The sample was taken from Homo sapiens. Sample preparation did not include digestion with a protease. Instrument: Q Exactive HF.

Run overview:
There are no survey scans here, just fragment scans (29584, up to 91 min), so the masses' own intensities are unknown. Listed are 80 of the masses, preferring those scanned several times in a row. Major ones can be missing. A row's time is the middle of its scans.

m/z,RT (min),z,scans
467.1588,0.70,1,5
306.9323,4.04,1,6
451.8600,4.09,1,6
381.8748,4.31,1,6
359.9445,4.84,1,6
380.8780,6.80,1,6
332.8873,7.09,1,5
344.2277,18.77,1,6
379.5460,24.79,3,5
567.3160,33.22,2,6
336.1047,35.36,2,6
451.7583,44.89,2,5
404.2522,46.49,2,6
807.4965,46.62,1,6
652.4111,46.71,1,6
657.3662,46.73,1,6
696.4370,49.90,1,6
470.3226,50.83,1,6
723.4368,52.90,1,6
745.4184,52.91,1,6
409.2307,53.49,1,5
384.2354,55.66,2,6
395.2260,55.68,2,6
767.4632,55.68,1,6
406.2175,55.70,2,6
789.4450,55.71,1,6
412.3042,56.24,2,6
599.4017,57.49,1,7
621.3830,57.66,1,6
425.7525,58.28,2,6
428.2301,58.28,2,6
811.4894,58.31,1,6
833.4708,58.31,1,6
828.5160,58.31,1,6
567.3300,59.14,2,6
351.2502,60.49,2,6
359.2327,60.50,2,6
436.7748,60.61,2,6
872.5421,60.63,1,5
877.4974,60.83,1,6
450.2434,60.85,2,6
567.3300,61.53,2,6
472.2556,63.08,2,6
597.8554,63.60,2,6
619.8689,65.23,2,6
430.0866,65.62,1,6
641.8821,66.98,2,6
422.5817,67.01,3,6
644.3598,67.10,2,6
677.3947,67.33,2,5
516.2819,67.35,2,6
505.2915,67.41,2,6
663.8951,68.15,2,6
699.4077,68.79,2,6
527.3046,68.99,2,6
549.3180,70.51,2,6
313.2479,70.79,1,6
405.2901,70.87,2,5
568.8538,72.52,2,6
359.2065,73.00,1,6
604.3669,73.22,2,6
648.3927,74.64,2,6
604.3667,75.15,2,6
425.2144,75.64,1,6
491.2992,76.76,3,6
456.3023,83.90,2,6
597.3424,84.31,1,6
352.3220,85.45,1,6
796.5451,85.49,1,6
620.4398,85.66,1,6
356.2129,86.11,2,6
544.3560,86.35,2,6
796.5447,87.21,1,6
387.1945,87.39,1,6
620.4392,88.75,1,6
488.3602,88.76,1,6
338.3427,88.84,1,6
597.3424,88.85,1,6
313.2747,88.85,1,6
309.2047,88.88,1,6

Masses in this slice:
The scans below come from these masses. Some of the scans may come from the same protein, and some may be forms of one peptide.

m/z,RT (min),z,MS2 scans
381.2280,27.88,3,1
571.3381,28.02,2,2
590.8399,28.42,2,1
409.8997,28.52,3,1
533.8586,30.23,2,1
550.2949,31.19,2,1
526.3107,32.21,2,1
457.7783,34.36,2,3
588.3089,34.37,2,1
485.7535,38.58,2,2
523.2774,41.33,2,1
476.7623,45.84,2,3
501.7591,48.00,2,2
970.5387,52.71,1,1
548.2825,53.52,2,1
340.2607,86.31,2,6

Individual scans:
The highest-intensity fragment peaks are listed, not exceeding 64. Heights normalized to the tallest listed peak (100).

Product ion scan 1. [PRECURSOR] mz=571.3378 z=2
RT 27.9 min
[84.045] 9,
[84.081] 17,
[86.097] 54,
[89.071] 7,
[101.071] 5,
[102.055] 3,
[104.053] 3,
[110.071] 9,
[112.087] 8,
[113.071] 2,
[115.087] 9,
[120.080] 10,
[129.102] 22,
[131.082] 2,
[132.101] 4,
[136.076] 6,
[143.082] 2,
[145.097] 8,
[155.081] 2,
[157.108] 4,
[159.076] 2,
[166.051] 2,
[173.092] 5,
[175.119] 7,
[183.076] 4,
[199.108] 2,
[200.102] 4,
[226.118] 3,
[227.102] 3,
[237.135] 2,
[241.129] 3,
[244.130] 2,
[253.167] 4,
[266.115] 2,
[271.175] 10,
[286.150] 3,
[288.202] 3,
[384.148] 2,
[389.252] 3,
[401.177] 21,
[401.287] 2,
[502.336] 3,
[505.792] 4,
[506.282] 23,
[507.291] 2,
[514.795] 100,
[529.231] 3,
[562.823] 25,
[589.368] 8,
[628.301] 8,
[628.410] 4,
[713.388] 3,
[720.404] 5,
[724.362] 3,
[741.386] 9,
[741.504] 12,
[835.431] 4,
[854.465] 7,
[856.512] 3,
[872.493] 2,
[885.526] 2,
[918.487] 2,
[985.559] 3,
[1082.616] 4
Shortlist:
1. REDQVILRL [high]
From: Epithelial splicing regulatory protein 2 (ESRP2, Q9H6T0)
What each peak is: 84.045: imm(E-H2O), 86.097: imm(L/I), 101.071: imm(Q), 102.055: imm(E), 112.087: imm(R-NH3), 132.101: y1, 271.175: y2-NH3, 286.150: b2, 288.202: y2, 384.148: b3-NH3, 401.177: b3, 401.287: y3, 505.792: b8^2+, 529.231: b4, 562.823: prec-NH3^2+, 628.301: b5, 713.388: a6, 724.362: b6-NH3, 741.386: b6, 741.504: y6, 854.465: b7, 856.512: y7, 985.559: y8

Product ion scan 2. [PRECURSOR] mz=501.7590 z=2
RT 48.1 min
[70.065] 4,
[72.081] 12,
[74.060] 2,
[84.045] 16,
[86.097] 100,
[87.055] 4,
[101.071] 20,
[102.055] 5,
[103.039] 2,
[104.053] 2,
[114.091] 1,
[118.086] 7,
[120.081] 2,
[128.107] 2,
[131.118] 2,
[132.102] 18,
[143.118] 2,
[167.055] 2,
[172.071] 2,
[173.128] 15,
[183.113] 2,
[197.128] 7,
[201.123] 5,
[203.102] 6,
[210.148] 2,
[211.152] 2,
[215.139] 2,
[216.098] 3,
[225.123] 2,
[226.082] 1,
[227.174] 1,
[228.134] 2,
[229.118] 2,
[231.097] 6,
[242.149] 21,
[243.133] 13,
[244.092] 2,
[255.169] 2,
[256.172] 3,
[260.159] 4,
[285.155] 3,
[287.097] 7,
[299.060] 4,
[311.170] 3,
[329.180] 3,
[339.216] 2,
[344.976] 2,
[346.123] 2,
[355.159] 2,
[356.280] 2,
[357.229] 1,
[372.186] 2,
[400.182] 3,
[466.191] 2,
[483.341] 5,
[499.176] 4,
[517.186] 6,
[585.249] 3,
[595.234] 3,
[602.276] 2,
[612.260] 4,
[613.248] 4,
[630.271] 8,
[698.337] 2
Shortlist:
1. TEDGNILQL [high]
From: DNA mismatch repair protein Mlh1 (MLH1, P40692)
What each peak is: 74.060: a1, 84.045: imm(E-H2O), 86.097: imm(L/I), 87.055: imm(N), 101.071: imm(Q), 102.055: imm(E), 114.091: y1-H2O, 132.102: y1, 172.071: int. GN, 203.102: a2, 227.174: int. IL, 228.134: int. NI, 231.097: b2, 242.149: y2-H2O, 243.133: y2-NH3, 260.159: y2, 285.155: int. GNI, 287.097: int. DGN, 346.123: b3, 400.182: int. DGNI, 499.176: b5-H2O, 517.186: b5, 602.276: a6, 612.260: b6-H2O, 613.248: b6-NH3, 630.271: b6

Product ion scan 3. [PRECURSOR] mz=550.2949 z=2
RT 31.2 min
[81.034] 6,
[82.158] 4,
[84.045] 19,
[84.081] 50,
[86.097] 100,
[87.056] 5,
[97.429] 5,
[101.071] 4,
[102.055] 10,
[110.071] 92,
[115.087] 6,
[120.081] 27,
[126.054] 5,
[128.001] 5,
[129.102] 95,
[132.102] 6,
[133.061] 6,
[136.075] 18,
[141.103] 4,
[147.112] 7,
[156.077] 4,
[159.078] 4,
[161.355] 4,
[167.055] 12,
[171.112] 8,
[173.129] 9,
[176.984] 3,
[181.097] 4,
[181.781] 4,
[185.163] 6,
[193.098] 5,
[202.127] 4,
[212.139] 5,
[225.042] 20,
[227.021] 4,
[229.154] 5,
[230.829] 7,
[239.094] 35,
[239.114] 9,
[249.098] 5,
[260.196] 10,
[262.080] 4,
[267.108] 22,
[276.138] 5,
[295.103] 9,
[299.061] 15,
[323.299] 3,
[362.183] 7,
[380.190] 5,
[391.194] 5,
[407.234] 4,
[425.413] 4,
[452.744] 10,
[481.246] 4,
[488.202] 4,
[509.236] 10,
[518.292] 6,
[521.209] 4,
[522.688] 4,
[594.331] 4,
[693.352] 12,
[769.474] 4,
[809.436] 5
Shortlist:
1. HEIELAM(+15.99)KL [high]
From: RUN and FYVE domain-containing protein 2 (RUFY2, Q8WXA3)
What each peak is: 84.045: imm(E-H2O), 84.081: imm(K-NH3), 86.097: imm(L/I), 102.055: imm(E), 110.071: imm(H), 132.102: y1, 239.114: a2, 249.098: b2-H2O, 260.196: y2, 267.108: b2, 362.183: b3-H2O, 380.190: b3, 407.234: y3, 509.236: b4, 518.292: prec-CH4SO^2+, 693.352: b6

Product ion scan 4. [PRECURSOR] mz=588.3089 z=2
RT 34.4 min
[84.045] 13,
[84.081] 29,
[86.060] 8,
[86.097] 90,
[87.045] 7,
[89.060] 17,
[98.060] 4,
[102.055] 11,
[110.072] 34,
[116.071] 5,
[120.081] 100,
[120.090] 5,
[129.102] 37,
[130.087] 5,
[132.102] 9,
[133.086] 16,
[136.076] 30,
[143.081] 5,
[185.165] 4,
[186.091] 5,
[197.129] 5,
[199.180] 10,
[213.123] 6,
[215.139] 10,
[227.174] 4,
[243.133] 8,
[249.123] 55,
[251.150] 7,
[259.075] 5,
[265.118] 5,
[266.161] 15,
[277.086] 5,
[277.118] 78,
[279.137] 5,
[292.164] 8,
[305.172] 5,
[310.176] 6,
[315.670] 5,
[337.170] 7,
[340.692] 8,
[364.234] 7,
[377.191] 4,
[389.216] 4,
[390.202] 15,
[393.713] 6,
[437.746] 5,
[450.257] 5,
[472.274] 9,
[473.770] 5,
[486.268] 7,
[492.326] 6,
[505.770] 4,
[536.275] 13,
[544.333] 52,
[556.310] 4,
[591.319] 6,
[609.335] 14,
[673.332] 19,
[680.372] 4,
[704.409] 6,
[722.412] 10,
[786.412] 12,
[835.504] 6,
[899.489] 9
Shortlist:
1. FELLHKEM(+15.99)L [high]
From: DNA damage-binding protein 1 (DDB1, Q16531)
What each peak is: 84.045: imm(E-H2O), 84.081: imm(K-NH3), 86.097: imm(L/I), 102.055: imm(E), 110.072: imm(H), 120.081: imm(F), 132.102: y1, 199.180: int. LL-CO, 215.139: y2-CH4SO, 227.174: int. LL, 243.133: int. EL, 249.123: a2, 251.150: int. LH, 259.075: int. EM(+15.99)-H2O, 266.161: int. HK, 277.086: int. EM(+15.99), 277.118: b2, 279.137: y2, 305.172: y5-CH4SO^2+, 337.170: y5^2+, 364.234: int. LLH, 390.202: b3, 393.713: y6^2+, 450.257: y7^2+, 472.274: y4-CH4SO, 492.326: int. LLHK, 505.770: y8-H2O^2+, 536.275: y4, 556.310: prec-CH4SO^2+, 609.335: y5-CH4SO, 673.332: y5, 786.412: y6, 835.504: y7-CH4SO

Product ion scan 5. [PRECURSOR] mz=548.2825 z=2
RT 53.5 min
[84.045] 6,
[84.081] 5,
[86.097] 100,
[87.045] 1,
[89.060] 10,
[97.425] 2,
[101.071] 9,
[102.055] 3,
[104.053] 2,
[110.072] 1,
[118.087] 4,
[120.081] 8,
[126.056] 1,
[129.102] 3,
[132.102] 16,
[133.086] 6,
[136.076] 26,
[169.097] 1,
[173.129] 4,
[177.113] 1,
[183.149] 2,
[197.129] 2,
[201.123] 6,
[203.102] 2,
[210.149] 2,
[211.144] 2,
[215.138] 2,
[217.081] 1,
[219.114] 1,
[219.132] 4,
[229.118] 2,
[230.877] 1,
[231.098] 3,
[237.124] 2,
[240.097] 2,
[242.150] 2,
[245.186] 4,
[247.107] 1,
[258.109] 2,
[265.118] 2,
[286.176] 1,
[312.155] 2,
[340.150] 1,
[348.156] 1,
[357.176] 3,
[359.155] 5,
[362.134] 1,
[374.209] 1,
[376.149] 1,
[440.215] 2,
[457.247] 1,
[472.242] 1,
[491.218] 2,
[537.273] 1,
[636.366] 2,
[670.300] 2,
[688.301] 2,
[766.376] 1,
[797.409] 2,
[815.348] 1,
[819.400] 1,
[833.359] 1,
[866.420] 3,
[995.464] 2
Shortlist:
1. TEQLDTYIL [fairly high]
From: Kelch-like protein 22 (KLHL22, Q53GT1)
What each peak is: 84.045: imm(E-H2O), 86.097: imm(L/I), 101.071: imm(Q), 102.055: imm(E), 132.102: y1, 136.076: imm(Y), 201.123: int. LD-CO, 203.102: a2, 217.081: int. DT, 229.118: int. LD, 231.098: b2, 237.124: int. TY-CO, 240.097: int. EQ-H2O, 242.150: int. QL, 245.186: y2, 247.107: int. TY-H2O, 258.109: int. EQ, 265.118: int. TY, 357.176: int. QLD, 359.155: b3, 472.242: b4, 670.300: b6-H2O, 833.359: b7-H2O

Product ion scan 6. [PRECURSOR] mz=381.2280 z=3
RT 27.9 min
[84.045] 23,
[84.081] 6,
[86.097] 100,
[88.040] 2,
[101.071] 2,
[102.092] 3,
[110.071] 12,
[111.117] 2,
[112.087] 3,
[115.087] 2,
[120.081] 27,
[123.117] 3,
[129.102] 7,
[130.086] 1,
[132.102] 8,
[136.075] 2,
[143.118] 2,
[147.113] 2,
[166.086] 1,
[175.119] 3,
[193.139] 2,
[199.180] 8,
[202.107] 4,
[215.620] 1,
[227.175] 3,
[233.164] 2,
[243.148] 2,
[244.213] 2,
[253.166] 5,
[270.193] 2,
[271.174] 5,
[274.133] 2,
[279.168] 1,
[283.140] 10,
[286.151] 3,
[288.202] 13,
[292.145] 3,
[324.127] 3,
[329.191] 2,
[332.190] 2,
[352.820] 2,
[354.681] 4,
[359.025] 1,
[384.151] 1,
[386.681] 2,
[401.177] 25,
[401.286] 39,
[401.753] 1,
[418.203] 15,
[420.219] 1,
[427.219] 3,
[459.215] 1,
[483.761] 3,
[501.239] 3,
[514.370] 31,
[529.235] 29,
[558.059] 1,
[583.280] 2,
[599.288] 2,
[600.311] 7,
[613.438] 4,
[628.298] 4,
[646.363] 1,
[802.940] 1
The same neutral mass as scan 1, at another charge and at about the same time. Shared peaks include scan 1's b2, b3, b4, b5, y1, y2 and y3.
Shortlist:
1. REDQVILRL [high]
From: Epithelial splicing regulatory protein 2 (ESRP2, Q9H6T0)
What each peak is: 84.045: imm(E-H2O), 86.097: imm(L/I), 88.040: imm(D), 101.071: imm(Q), 112.087: imm(R-NH3), 132.102: y1, 199.180: int. IL-CO, 227.175: int. IL, 270.193: y2-H2O, 271.174: y2-NH3, 286.151: b2, 288.202: y2, 329.191: y8^3+, 384.151: b3-NH3, 401.177: b3, 401.286: y3, 501.239: a4, 514.370: y4, 529.235: b4, 600.311: a5, 613.438: y5, 628.298: b5

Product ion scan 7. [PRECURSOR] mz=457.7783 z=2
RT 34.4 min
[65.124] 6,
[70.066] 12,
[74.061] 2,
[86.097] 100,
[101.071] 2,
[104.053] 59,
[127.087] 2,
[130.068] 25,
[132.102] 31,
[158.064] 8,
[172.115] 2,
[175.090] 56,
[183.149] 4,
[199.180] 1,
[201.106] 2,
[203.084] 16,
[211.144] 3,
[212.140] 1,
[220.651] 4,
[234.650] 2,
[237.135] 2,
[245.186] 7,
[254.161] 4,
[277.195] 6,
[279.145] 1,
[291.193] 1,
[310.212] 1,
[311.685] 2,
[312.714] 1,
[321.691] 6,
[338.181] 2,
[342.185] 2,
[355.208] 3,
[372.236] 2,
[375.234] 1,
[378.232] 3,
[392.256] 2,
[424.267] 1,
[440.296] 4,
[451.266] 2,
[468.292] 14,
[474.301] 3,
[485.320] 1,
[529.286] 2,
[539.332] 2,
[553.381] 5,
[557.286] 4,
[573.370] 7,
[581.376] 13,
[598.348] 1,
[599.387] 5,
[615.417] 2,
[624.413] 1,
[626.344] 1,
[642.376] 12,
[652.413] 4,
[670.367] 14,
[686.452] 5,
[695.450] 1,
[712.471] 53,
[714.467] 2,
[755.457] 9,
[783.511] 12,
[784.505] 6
Shortlist:
1. MAPRTLLL [high]
From: HLA class I histocompatibility antigen, A alpha chain (HLA-A, P04439) (or a close relative)
What each peak is: 70.066: imm(P), 74.061: imm(T), 86.097: imm(L/I), 104.053: imm(M), 132.102: y1, 175.090: a2, 203.084: b2, 245.186: y2, 254.161: int. PR, 279.145: b5^2+, 355.208: int. PRT, 392.256: y7^2+, 468.292: int. PRTL, 557.286: b5, 581.376: int. PRTLL, 615.417: y5, 642.376: a6, 670.367: b6, 695.450: y6-NH3, 712.471: y6, 783.511: y7

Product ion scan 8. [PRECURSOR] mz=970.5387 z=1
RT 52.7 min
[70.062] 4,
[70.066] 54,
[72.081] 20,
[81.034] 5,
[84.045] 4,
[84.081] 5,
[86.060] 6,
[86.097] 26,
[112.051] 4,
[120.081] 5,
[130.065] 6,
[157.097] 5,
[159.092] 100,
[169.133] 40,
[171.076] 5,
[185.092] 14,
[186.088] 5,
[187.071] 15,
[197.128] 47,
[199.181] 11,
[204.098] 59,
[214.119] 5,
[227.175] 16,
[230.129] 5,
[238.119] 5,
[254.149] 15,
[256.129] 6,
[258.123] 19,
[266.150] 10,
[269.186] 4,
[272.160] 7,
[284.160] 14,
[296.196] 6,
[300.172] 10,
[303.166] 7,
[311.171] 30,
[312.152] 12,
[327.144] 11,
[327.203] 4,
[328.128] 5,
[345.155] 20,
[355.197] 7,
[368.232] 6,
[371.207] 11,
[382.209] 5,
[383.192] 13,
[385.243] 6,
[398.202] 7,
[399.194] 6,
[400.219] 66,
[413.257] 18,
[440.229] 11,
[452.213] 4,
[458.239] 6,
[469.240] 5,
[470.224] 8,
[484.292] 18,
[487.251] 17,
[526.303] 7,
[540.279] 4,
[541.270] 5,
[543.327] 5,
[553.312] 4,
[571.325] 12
Shortlist:
1. LLWASPVNA [high]
From: T cell receptor beta variable 6-1 (TRBV6-1, A0A0K0K1D8)
What each peak is: 70.066: imm(P), 72.081: imm(V), 86.097: imm(L/I), 157.097: int. SP-CO, 159.092: imm(W), 169.133: int. PV-CO, 185.092: int. SP, 186.088: y2-H2O, 197.128: int. PV, 199.181: a2, 204.098: y2, 214.119: int. VN, 227.175: b2, 230.129: int. WA-CO, 238.119: int. ASP-H2O, 256.129: int. ASP, 258.123: int. WA, 266.150: int. SPV-H2O, 284.160: int. SPV, 300.172: int. LW, 303.166: y3, 311.171: int. PVN, 327.144: int. WAS-H2O, 345.155: int. WAS, 355.197: int. ASPV, 371.207: int. LWA, 382.209: y4-H2O, 383.192: y4-NH3, 398.202: int. SPVN, 400.219: y4, 413.257: b3, 458.239: int. LWAS, 469.240: y5-H2O, 470.224: y5-NH3, 484.292: b4, 487.251: y5, 540.279: y6-H2O, 543.327: a5, 553.312: b5-H2O, 571.325: b5

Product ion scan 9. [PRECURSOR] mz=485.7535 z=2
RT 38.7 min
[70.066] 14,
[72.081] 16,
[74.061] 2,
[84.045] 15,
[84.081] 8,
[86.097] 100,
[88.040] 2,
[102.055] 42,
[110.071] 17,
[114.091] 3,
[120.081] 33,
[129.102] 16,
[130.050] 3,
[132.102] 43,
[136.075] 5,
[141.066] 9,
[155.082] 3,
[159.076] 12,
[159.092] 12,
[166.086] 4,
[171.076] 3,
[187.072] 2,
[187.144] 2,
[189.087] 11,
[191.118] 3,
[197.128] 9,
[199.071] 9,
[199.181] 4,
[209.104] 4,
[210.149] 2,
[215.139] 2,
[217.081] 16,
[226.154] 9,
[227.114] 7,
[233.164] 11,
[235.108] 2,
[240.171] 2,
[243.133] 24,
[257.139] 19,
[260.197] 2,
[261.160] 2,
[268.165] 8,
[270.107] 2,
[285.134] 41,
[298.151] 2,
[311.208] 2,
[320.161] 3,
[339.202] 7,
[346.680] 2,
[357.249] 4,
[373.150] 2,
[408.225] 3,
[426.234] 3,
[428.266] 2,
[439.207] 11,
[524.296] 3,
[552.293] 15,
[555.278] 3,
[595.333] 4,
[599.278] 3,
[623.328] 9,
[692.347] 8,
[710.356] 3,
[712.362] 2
Shortlist:
1. HFPGLASEL [high]
From: Up-regulator of cell proliferation (URGCP, Q8TCY9)
What each peak is: 70.066: imm(P), 84.045: imm(E-H2O), 86.097: imm(L/I), 102.055: imm(E), 110.071: imm(H), 114.091: y1-H2O, 120.081: imm(F), 132.102: y1, 141.066: int. AS-H2O, 155.082: int. PG, 159.076: int. AS, 189.087: int. SE-CO, 199.071: int. SE-H2O, 217.081: int. SE, 243.133: y2-H2O, 257.139: a2, 268.165: int. PGL, 285.134: b2, 339.202: int. PGLA, 346.680: b7-H2O^2+, 426.234: int. PGLAS, 439.207: b4, 524.296: a5, 552.293: b5, 555.278: int. PGLASE, 595.333: a6, 623.328: b6, 692.347: b7-H2O, 710.356: b7

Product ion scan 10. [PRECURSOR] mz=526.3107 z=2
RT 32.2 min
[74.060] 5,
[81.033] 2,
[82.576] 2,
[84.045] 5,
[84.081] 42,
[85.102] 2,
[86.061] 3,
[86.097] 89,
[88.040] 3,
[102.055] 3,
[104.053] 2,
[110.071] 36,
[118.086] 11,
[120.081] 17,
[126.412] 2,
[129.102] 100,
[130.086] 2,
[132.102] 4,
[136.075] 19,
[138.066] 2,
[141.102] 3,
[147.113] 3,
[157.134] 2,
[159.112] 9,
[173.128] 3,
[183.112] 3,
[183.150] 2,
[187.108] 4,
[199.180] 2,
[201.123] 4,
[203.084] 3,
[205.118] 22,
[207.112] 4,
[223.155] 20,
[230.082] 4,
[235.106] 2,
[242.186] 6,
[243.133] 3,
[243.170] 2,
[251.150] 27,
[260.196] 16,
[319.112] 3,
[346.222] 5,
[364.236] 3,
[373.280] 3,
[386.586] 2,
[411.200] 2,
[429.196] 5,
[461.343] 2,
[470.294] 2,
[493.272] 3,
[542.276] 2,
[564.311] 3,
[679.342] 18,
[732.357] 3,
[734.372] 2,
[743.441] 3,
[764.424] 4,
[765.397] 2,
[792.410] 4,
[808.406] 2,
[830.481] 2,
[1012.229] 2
Shortlist:
1. HLLEADIKL [high]
From: Rho guanine nucleotide exchange factor 28 (ARHGEF28, Q8N1W1)
What each peak is: 84.045: imm(E-H2O), 84.081: imm(K-NH3), 86.097: imm(L/I), 88.040: imm(D), 102.055: imm(E), 110.071: imm(H), 132.102: y1, 223.155: a2, 242.186: y2-H2O, 243.133: int. LE, 243.170: y2-NH3, 251.150: b2, 260.196: y2, 346.222: b3-H2O, 364.236: b3, 373.280: y3, 429.196: int. LEAD, 470.294: y4-H2O, 493.272: b4, 564.311: b5, 679.342: b6, 764.424: a7, 792.410: b7

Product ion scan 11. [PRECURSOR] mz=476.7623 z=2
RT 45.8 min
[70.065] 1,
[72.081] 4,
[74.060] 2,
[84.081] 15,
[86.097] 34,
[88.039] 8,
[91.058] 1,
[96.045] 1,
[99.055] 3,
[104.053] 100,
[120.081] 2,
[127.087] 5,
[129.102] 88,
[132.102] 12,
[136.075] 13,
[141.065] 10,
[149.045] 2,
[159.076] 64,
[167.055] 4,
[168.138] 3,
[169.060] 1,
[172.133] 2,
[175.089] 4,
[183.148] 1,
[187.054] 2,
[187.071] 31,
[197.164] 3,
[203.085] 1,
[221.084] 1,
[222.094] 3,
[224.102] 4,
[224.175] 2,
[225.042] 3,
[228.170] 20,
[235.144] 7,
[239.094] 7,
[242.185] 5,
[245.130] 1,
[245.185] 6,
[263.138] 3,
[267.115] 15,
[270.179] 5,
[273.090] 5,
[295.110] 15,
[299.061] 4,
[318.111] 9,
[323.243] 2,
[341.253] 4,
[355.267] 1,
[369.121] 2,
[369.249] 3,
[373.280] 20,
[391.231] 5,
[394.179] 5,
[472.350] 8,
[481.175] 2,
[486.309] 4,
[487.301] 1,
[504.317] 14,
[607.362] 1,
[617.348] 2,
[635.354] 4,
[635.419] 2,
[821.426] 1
Shortlist:
1. DAMYVKLI [high]
From: Elongin-C (ELOC, Q15369)
What each peak is: 72.081: imm(V), 84.081: imm(K-NH3), 86.097: imm(L/I), 88.039: a1, 104.053: imm(M), 132.102: y1, 136.075: imm(Y), 159.076: a2, 169.060: b2-H2O, 175.089: int. AM-CO, 187.071: b2, 203.085: int. AM, 228.170: int. VK, 235.144: int. YV-CO, 242.185: int. KL, 245.185: y2, 263.138: int. YV, 267.115: int. MY-CO, 295.110: int. MY, 318.111: b3, 341.253: int. VKL, 355.267: y3-H2O, 373.280: y3, 391.231: int. YVK, 394.179: int. MYV, 472.350: y4, 481.175: b4, 504.317: int. YVKL, 821.426: b7

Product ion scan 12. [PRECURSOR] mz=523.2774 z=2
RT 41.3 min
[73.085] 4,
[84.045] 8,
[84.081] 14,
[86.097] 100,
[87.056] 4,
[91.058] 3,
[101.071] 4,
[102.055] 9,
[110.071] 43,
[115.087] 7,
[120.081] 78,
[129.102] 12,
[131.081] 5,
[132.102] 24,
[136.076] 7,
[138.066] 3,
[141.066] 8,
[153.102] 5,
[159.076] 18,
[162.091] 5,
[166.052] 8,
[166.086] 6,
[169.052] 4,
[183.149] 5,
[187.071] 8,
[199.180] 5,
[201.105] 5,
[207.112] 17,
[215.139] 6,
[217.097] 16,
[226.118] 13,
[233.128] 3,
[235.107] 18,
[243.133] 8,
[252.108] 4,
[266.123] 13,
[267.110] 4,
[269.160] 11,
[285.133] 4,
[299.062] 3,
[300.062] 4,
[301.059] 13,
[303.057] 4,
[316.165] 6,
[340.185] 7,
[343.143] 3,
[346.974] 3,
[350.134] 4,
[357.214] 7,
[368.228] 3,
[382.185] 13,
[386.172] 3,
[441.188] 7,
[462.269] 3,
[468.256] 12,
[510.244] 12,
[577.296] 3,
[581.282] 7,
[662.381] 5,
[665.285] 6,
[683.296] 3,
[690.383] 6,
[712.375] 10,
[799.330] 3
Shortlist:
1. FSVPFHQAL [fairly high]
From: Damage-control phosphatase ARMT1 (ARMT1, Q9H993)
What each peak is: 84.045: imm(Q-NH3), 86.097: imm(L/I), 101.071: imm(Q), 110.071: imm(H), 120.081: imm(F), 132.102: y1, 207.112: a2, 217.097: b2-H2O, 226.118: y4-NH3^2+, 235.107: b2, 266.123: int. HQ, 285.133: int. FH, 316.165: b3-H2O, 382.185: int. PFH, 468.256: y4, 510.244: int. PFHQ, 581.282: int. PFHQA, 712.375: y6

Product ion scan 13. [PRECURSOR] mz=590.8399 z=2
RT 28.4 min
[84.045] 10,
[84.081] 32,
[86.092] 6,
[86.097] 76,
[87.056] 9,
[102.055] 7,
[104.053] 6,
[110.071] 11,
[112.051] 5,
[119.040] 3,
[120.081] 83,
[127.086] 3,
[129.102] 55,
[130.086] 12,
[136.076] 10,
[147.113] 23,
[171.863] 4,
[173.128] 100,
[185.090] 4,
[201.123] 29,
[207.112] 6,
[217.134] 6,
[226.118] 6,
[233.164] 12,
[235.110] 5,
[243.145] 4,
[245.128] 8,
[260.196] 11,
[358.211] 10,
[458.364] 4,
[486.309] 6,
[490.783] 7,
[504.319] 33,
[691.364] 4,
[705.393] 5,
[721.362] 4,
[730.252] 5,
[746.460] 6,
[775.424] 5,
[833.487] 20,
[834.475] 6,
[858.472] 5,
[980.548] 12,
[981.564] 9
Shortlist:
1. SLFSNKPFLK [high]
From: Histone-lysine N-methyltransferase ASH1L (ASH1L, Q9NR48)
What each peak is: 84.081: imm(K-NH3), 86.097: imm(L/I), 87.056: imm(N), 120.081: imm(F), 129.102: y1-H2O, 130.086: y1-NH3, 147.113: y1, 173.128: a2, 201.123: b2, 207.112: int. FS-CO, 217.134: int. PF-CO, 235.110: int. FS, 243.145: int. NK, 245.128: int. PF, 260.196: y2, 358.211: int. PFL, 486.309: y4-H2O, 490.783: y8^2+, 504.319: y4, 746.460: y6, 833.487: y7, 980.548: y8

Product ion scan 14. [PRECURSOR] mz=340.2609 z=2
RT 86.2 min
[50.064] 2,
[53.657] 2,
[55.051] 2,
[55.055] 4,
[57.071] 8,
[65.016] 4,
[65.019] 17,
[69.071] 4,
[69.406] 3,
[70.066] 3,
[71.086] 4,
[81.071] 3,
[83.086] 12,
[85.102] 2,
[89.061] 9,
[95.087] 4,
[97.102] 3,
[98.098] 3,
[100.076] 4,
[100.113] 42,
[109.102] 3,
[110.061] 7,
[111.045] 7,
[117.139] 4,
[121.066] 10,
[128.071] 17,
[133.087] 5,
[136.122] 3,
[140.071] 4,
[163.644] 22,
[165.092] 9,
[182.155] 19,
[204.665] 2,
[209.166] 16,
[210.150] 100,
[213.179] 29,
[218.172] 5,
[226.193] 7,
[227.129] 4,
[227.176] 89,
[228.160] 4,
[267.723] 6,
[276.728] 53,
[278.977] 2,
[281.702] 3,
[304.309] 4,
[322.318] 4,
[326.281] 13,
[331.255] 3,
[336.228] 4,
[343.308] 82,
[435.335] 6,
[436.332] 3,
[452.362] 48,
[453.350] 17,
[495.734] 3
Shortlist: none found

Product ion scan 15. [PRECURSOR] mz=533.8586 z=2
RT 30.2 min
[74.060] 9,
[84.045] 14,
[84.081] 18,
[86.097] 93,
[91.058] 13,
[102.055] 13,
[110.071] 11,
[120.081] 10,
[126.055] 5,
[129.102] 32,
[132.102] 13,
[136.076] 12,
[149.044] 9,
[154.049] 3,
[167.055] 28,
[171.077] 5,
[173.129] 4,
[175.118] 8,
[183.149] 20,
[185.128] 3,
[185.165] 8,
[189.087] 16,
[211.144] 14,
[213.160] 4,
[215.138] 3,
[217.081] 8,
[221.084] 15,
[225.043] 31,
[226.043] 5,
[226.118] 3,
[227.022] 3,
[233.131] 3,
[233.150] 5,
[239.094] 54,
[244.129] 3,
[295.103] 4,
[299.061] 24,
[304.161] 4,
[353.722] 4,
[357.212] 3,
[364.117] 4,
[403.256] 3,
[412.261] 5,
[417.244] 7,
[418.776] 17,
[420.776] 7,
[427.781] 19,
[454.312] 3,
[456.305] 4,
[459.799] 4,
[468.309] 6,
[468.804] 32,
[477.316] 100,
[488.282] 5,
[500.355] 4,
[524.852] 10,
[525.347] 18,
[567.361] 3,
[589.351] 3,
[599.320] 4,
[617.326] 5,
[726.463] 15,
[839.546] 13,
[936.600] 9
Shortlist:
1. LPLSRIRVI [high]
From: Chromatin accessibility complex protein 1 (CHRAC1, Q9NRG0)
What each peak is: 86.097: imm(L/I), 132.102: y1, 183.149: a2, 211.144: b2, 213.160: y2-H2O, 418.776: b7^2+, 459.799: b8-NH3^2+, 468.309: b8^2+, 468.804: y8-NH3^2+, 477.316: y8^2+, 500.355: y4, 524.852: prec-H2O^2+, 525.347: prec-NH3^2+, 567.361: b5, 726.463: y6-NH3, 839.546: y7-NH3, 936.600: y8-NH3

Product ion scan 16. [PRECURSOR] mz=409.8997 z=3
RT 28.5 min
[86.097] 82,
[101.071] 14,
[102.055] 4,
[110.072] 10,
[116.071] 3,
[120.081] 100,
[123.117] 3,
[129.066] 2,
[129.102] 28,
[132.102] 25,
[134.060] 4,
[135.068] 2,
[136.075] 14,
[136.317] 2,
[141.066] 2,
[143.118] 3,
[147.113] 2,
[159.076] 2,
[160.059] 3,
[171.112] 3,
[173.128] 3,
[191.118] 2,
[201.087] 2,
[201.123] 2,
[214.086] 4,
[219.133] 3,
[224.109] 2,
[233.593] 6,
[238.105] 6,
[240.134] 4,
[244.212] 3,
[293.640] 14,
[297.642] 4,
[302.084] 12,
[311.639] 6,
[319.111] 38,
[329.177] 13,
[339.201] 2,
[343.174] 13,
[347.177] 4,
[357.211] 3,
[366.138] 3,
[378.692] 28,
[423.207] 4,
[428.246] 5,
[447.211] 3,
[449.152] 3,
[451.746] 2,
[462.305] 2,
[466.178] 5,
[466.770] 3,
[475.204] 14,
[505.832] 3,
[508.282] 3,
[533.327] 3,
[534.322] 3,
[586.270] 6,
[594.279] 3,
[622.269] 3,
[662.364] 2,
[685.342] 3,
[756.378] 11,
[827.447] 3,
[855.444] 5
Shortlist:
1. REHYVAVQLL [high]
From: A-kinase anchor protein 9 (AKAP9, Q99996)
What each peak is: 86.097: imm(L/I), 101.071: imm(Q), 102.055: imm(E), 110.072: imm(H), 132.102: y1, 135.068: b2-NH3^2+, 136.075: imm(Y), 293.640: b4^2+, 343.174: b5^2+, 378.692: b6^2+, 423.207: b3, 586.270: b4, 685.342: b5, 756.378: b6, 827.447: a7, 855.444: b7

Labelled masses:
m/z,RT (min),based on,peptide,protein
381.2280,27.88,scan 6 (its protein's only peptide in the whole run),REDQVILRL,ESRP2 (rests on one peptide)
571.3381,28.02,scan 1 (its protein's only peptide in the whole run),REDQVILRL,ESRP2 (rests on one peptide)
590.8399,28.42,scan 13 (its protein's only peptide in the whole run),SLFSNKPFLK,ASH1L (rests on one peptide)
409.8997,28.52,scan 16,REHYVAVQLL,AKAP9
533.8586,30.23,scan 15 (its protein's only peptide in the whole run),LPLSRIRVI,CHRAC1 (rests on one peptide)
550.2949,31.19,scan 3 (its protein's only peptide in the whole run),HEIELAM(+15.99)KL,RUFY2 (rests on one peptide)
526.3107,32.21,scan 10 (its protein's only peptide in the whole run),HLLEADIKL,ARHGEF28 (rests on one peptide)
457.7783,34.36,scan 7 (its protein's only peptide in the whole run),MAPRTLLL,HLA-A (or a close relative) (rests on one peptide)
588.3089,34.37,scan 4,FELLHKEM(+15.99)L,DDB1
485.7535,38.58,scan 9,HFPGLASEL,URGCP
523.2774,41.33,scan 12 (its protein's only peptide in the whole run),FSVPFHQAL,ARMT1 (rests on one peptide)
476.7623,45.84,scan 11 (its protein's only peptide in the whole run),DAMYVKLI,ELOC (rests on one peptide)
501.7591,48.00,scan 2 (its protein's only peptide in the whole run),TEDGNILQL,MLH1 (rests on one peptide)
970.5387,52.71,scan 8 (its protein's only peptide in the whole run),LLWASPVNA,TRBV6-1 (rests on one peptide)
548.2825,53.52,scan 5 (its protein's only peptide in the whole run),TEQLDTYIL,KLHL22 (rests on one peptide)
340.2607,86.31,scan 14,unassigned,-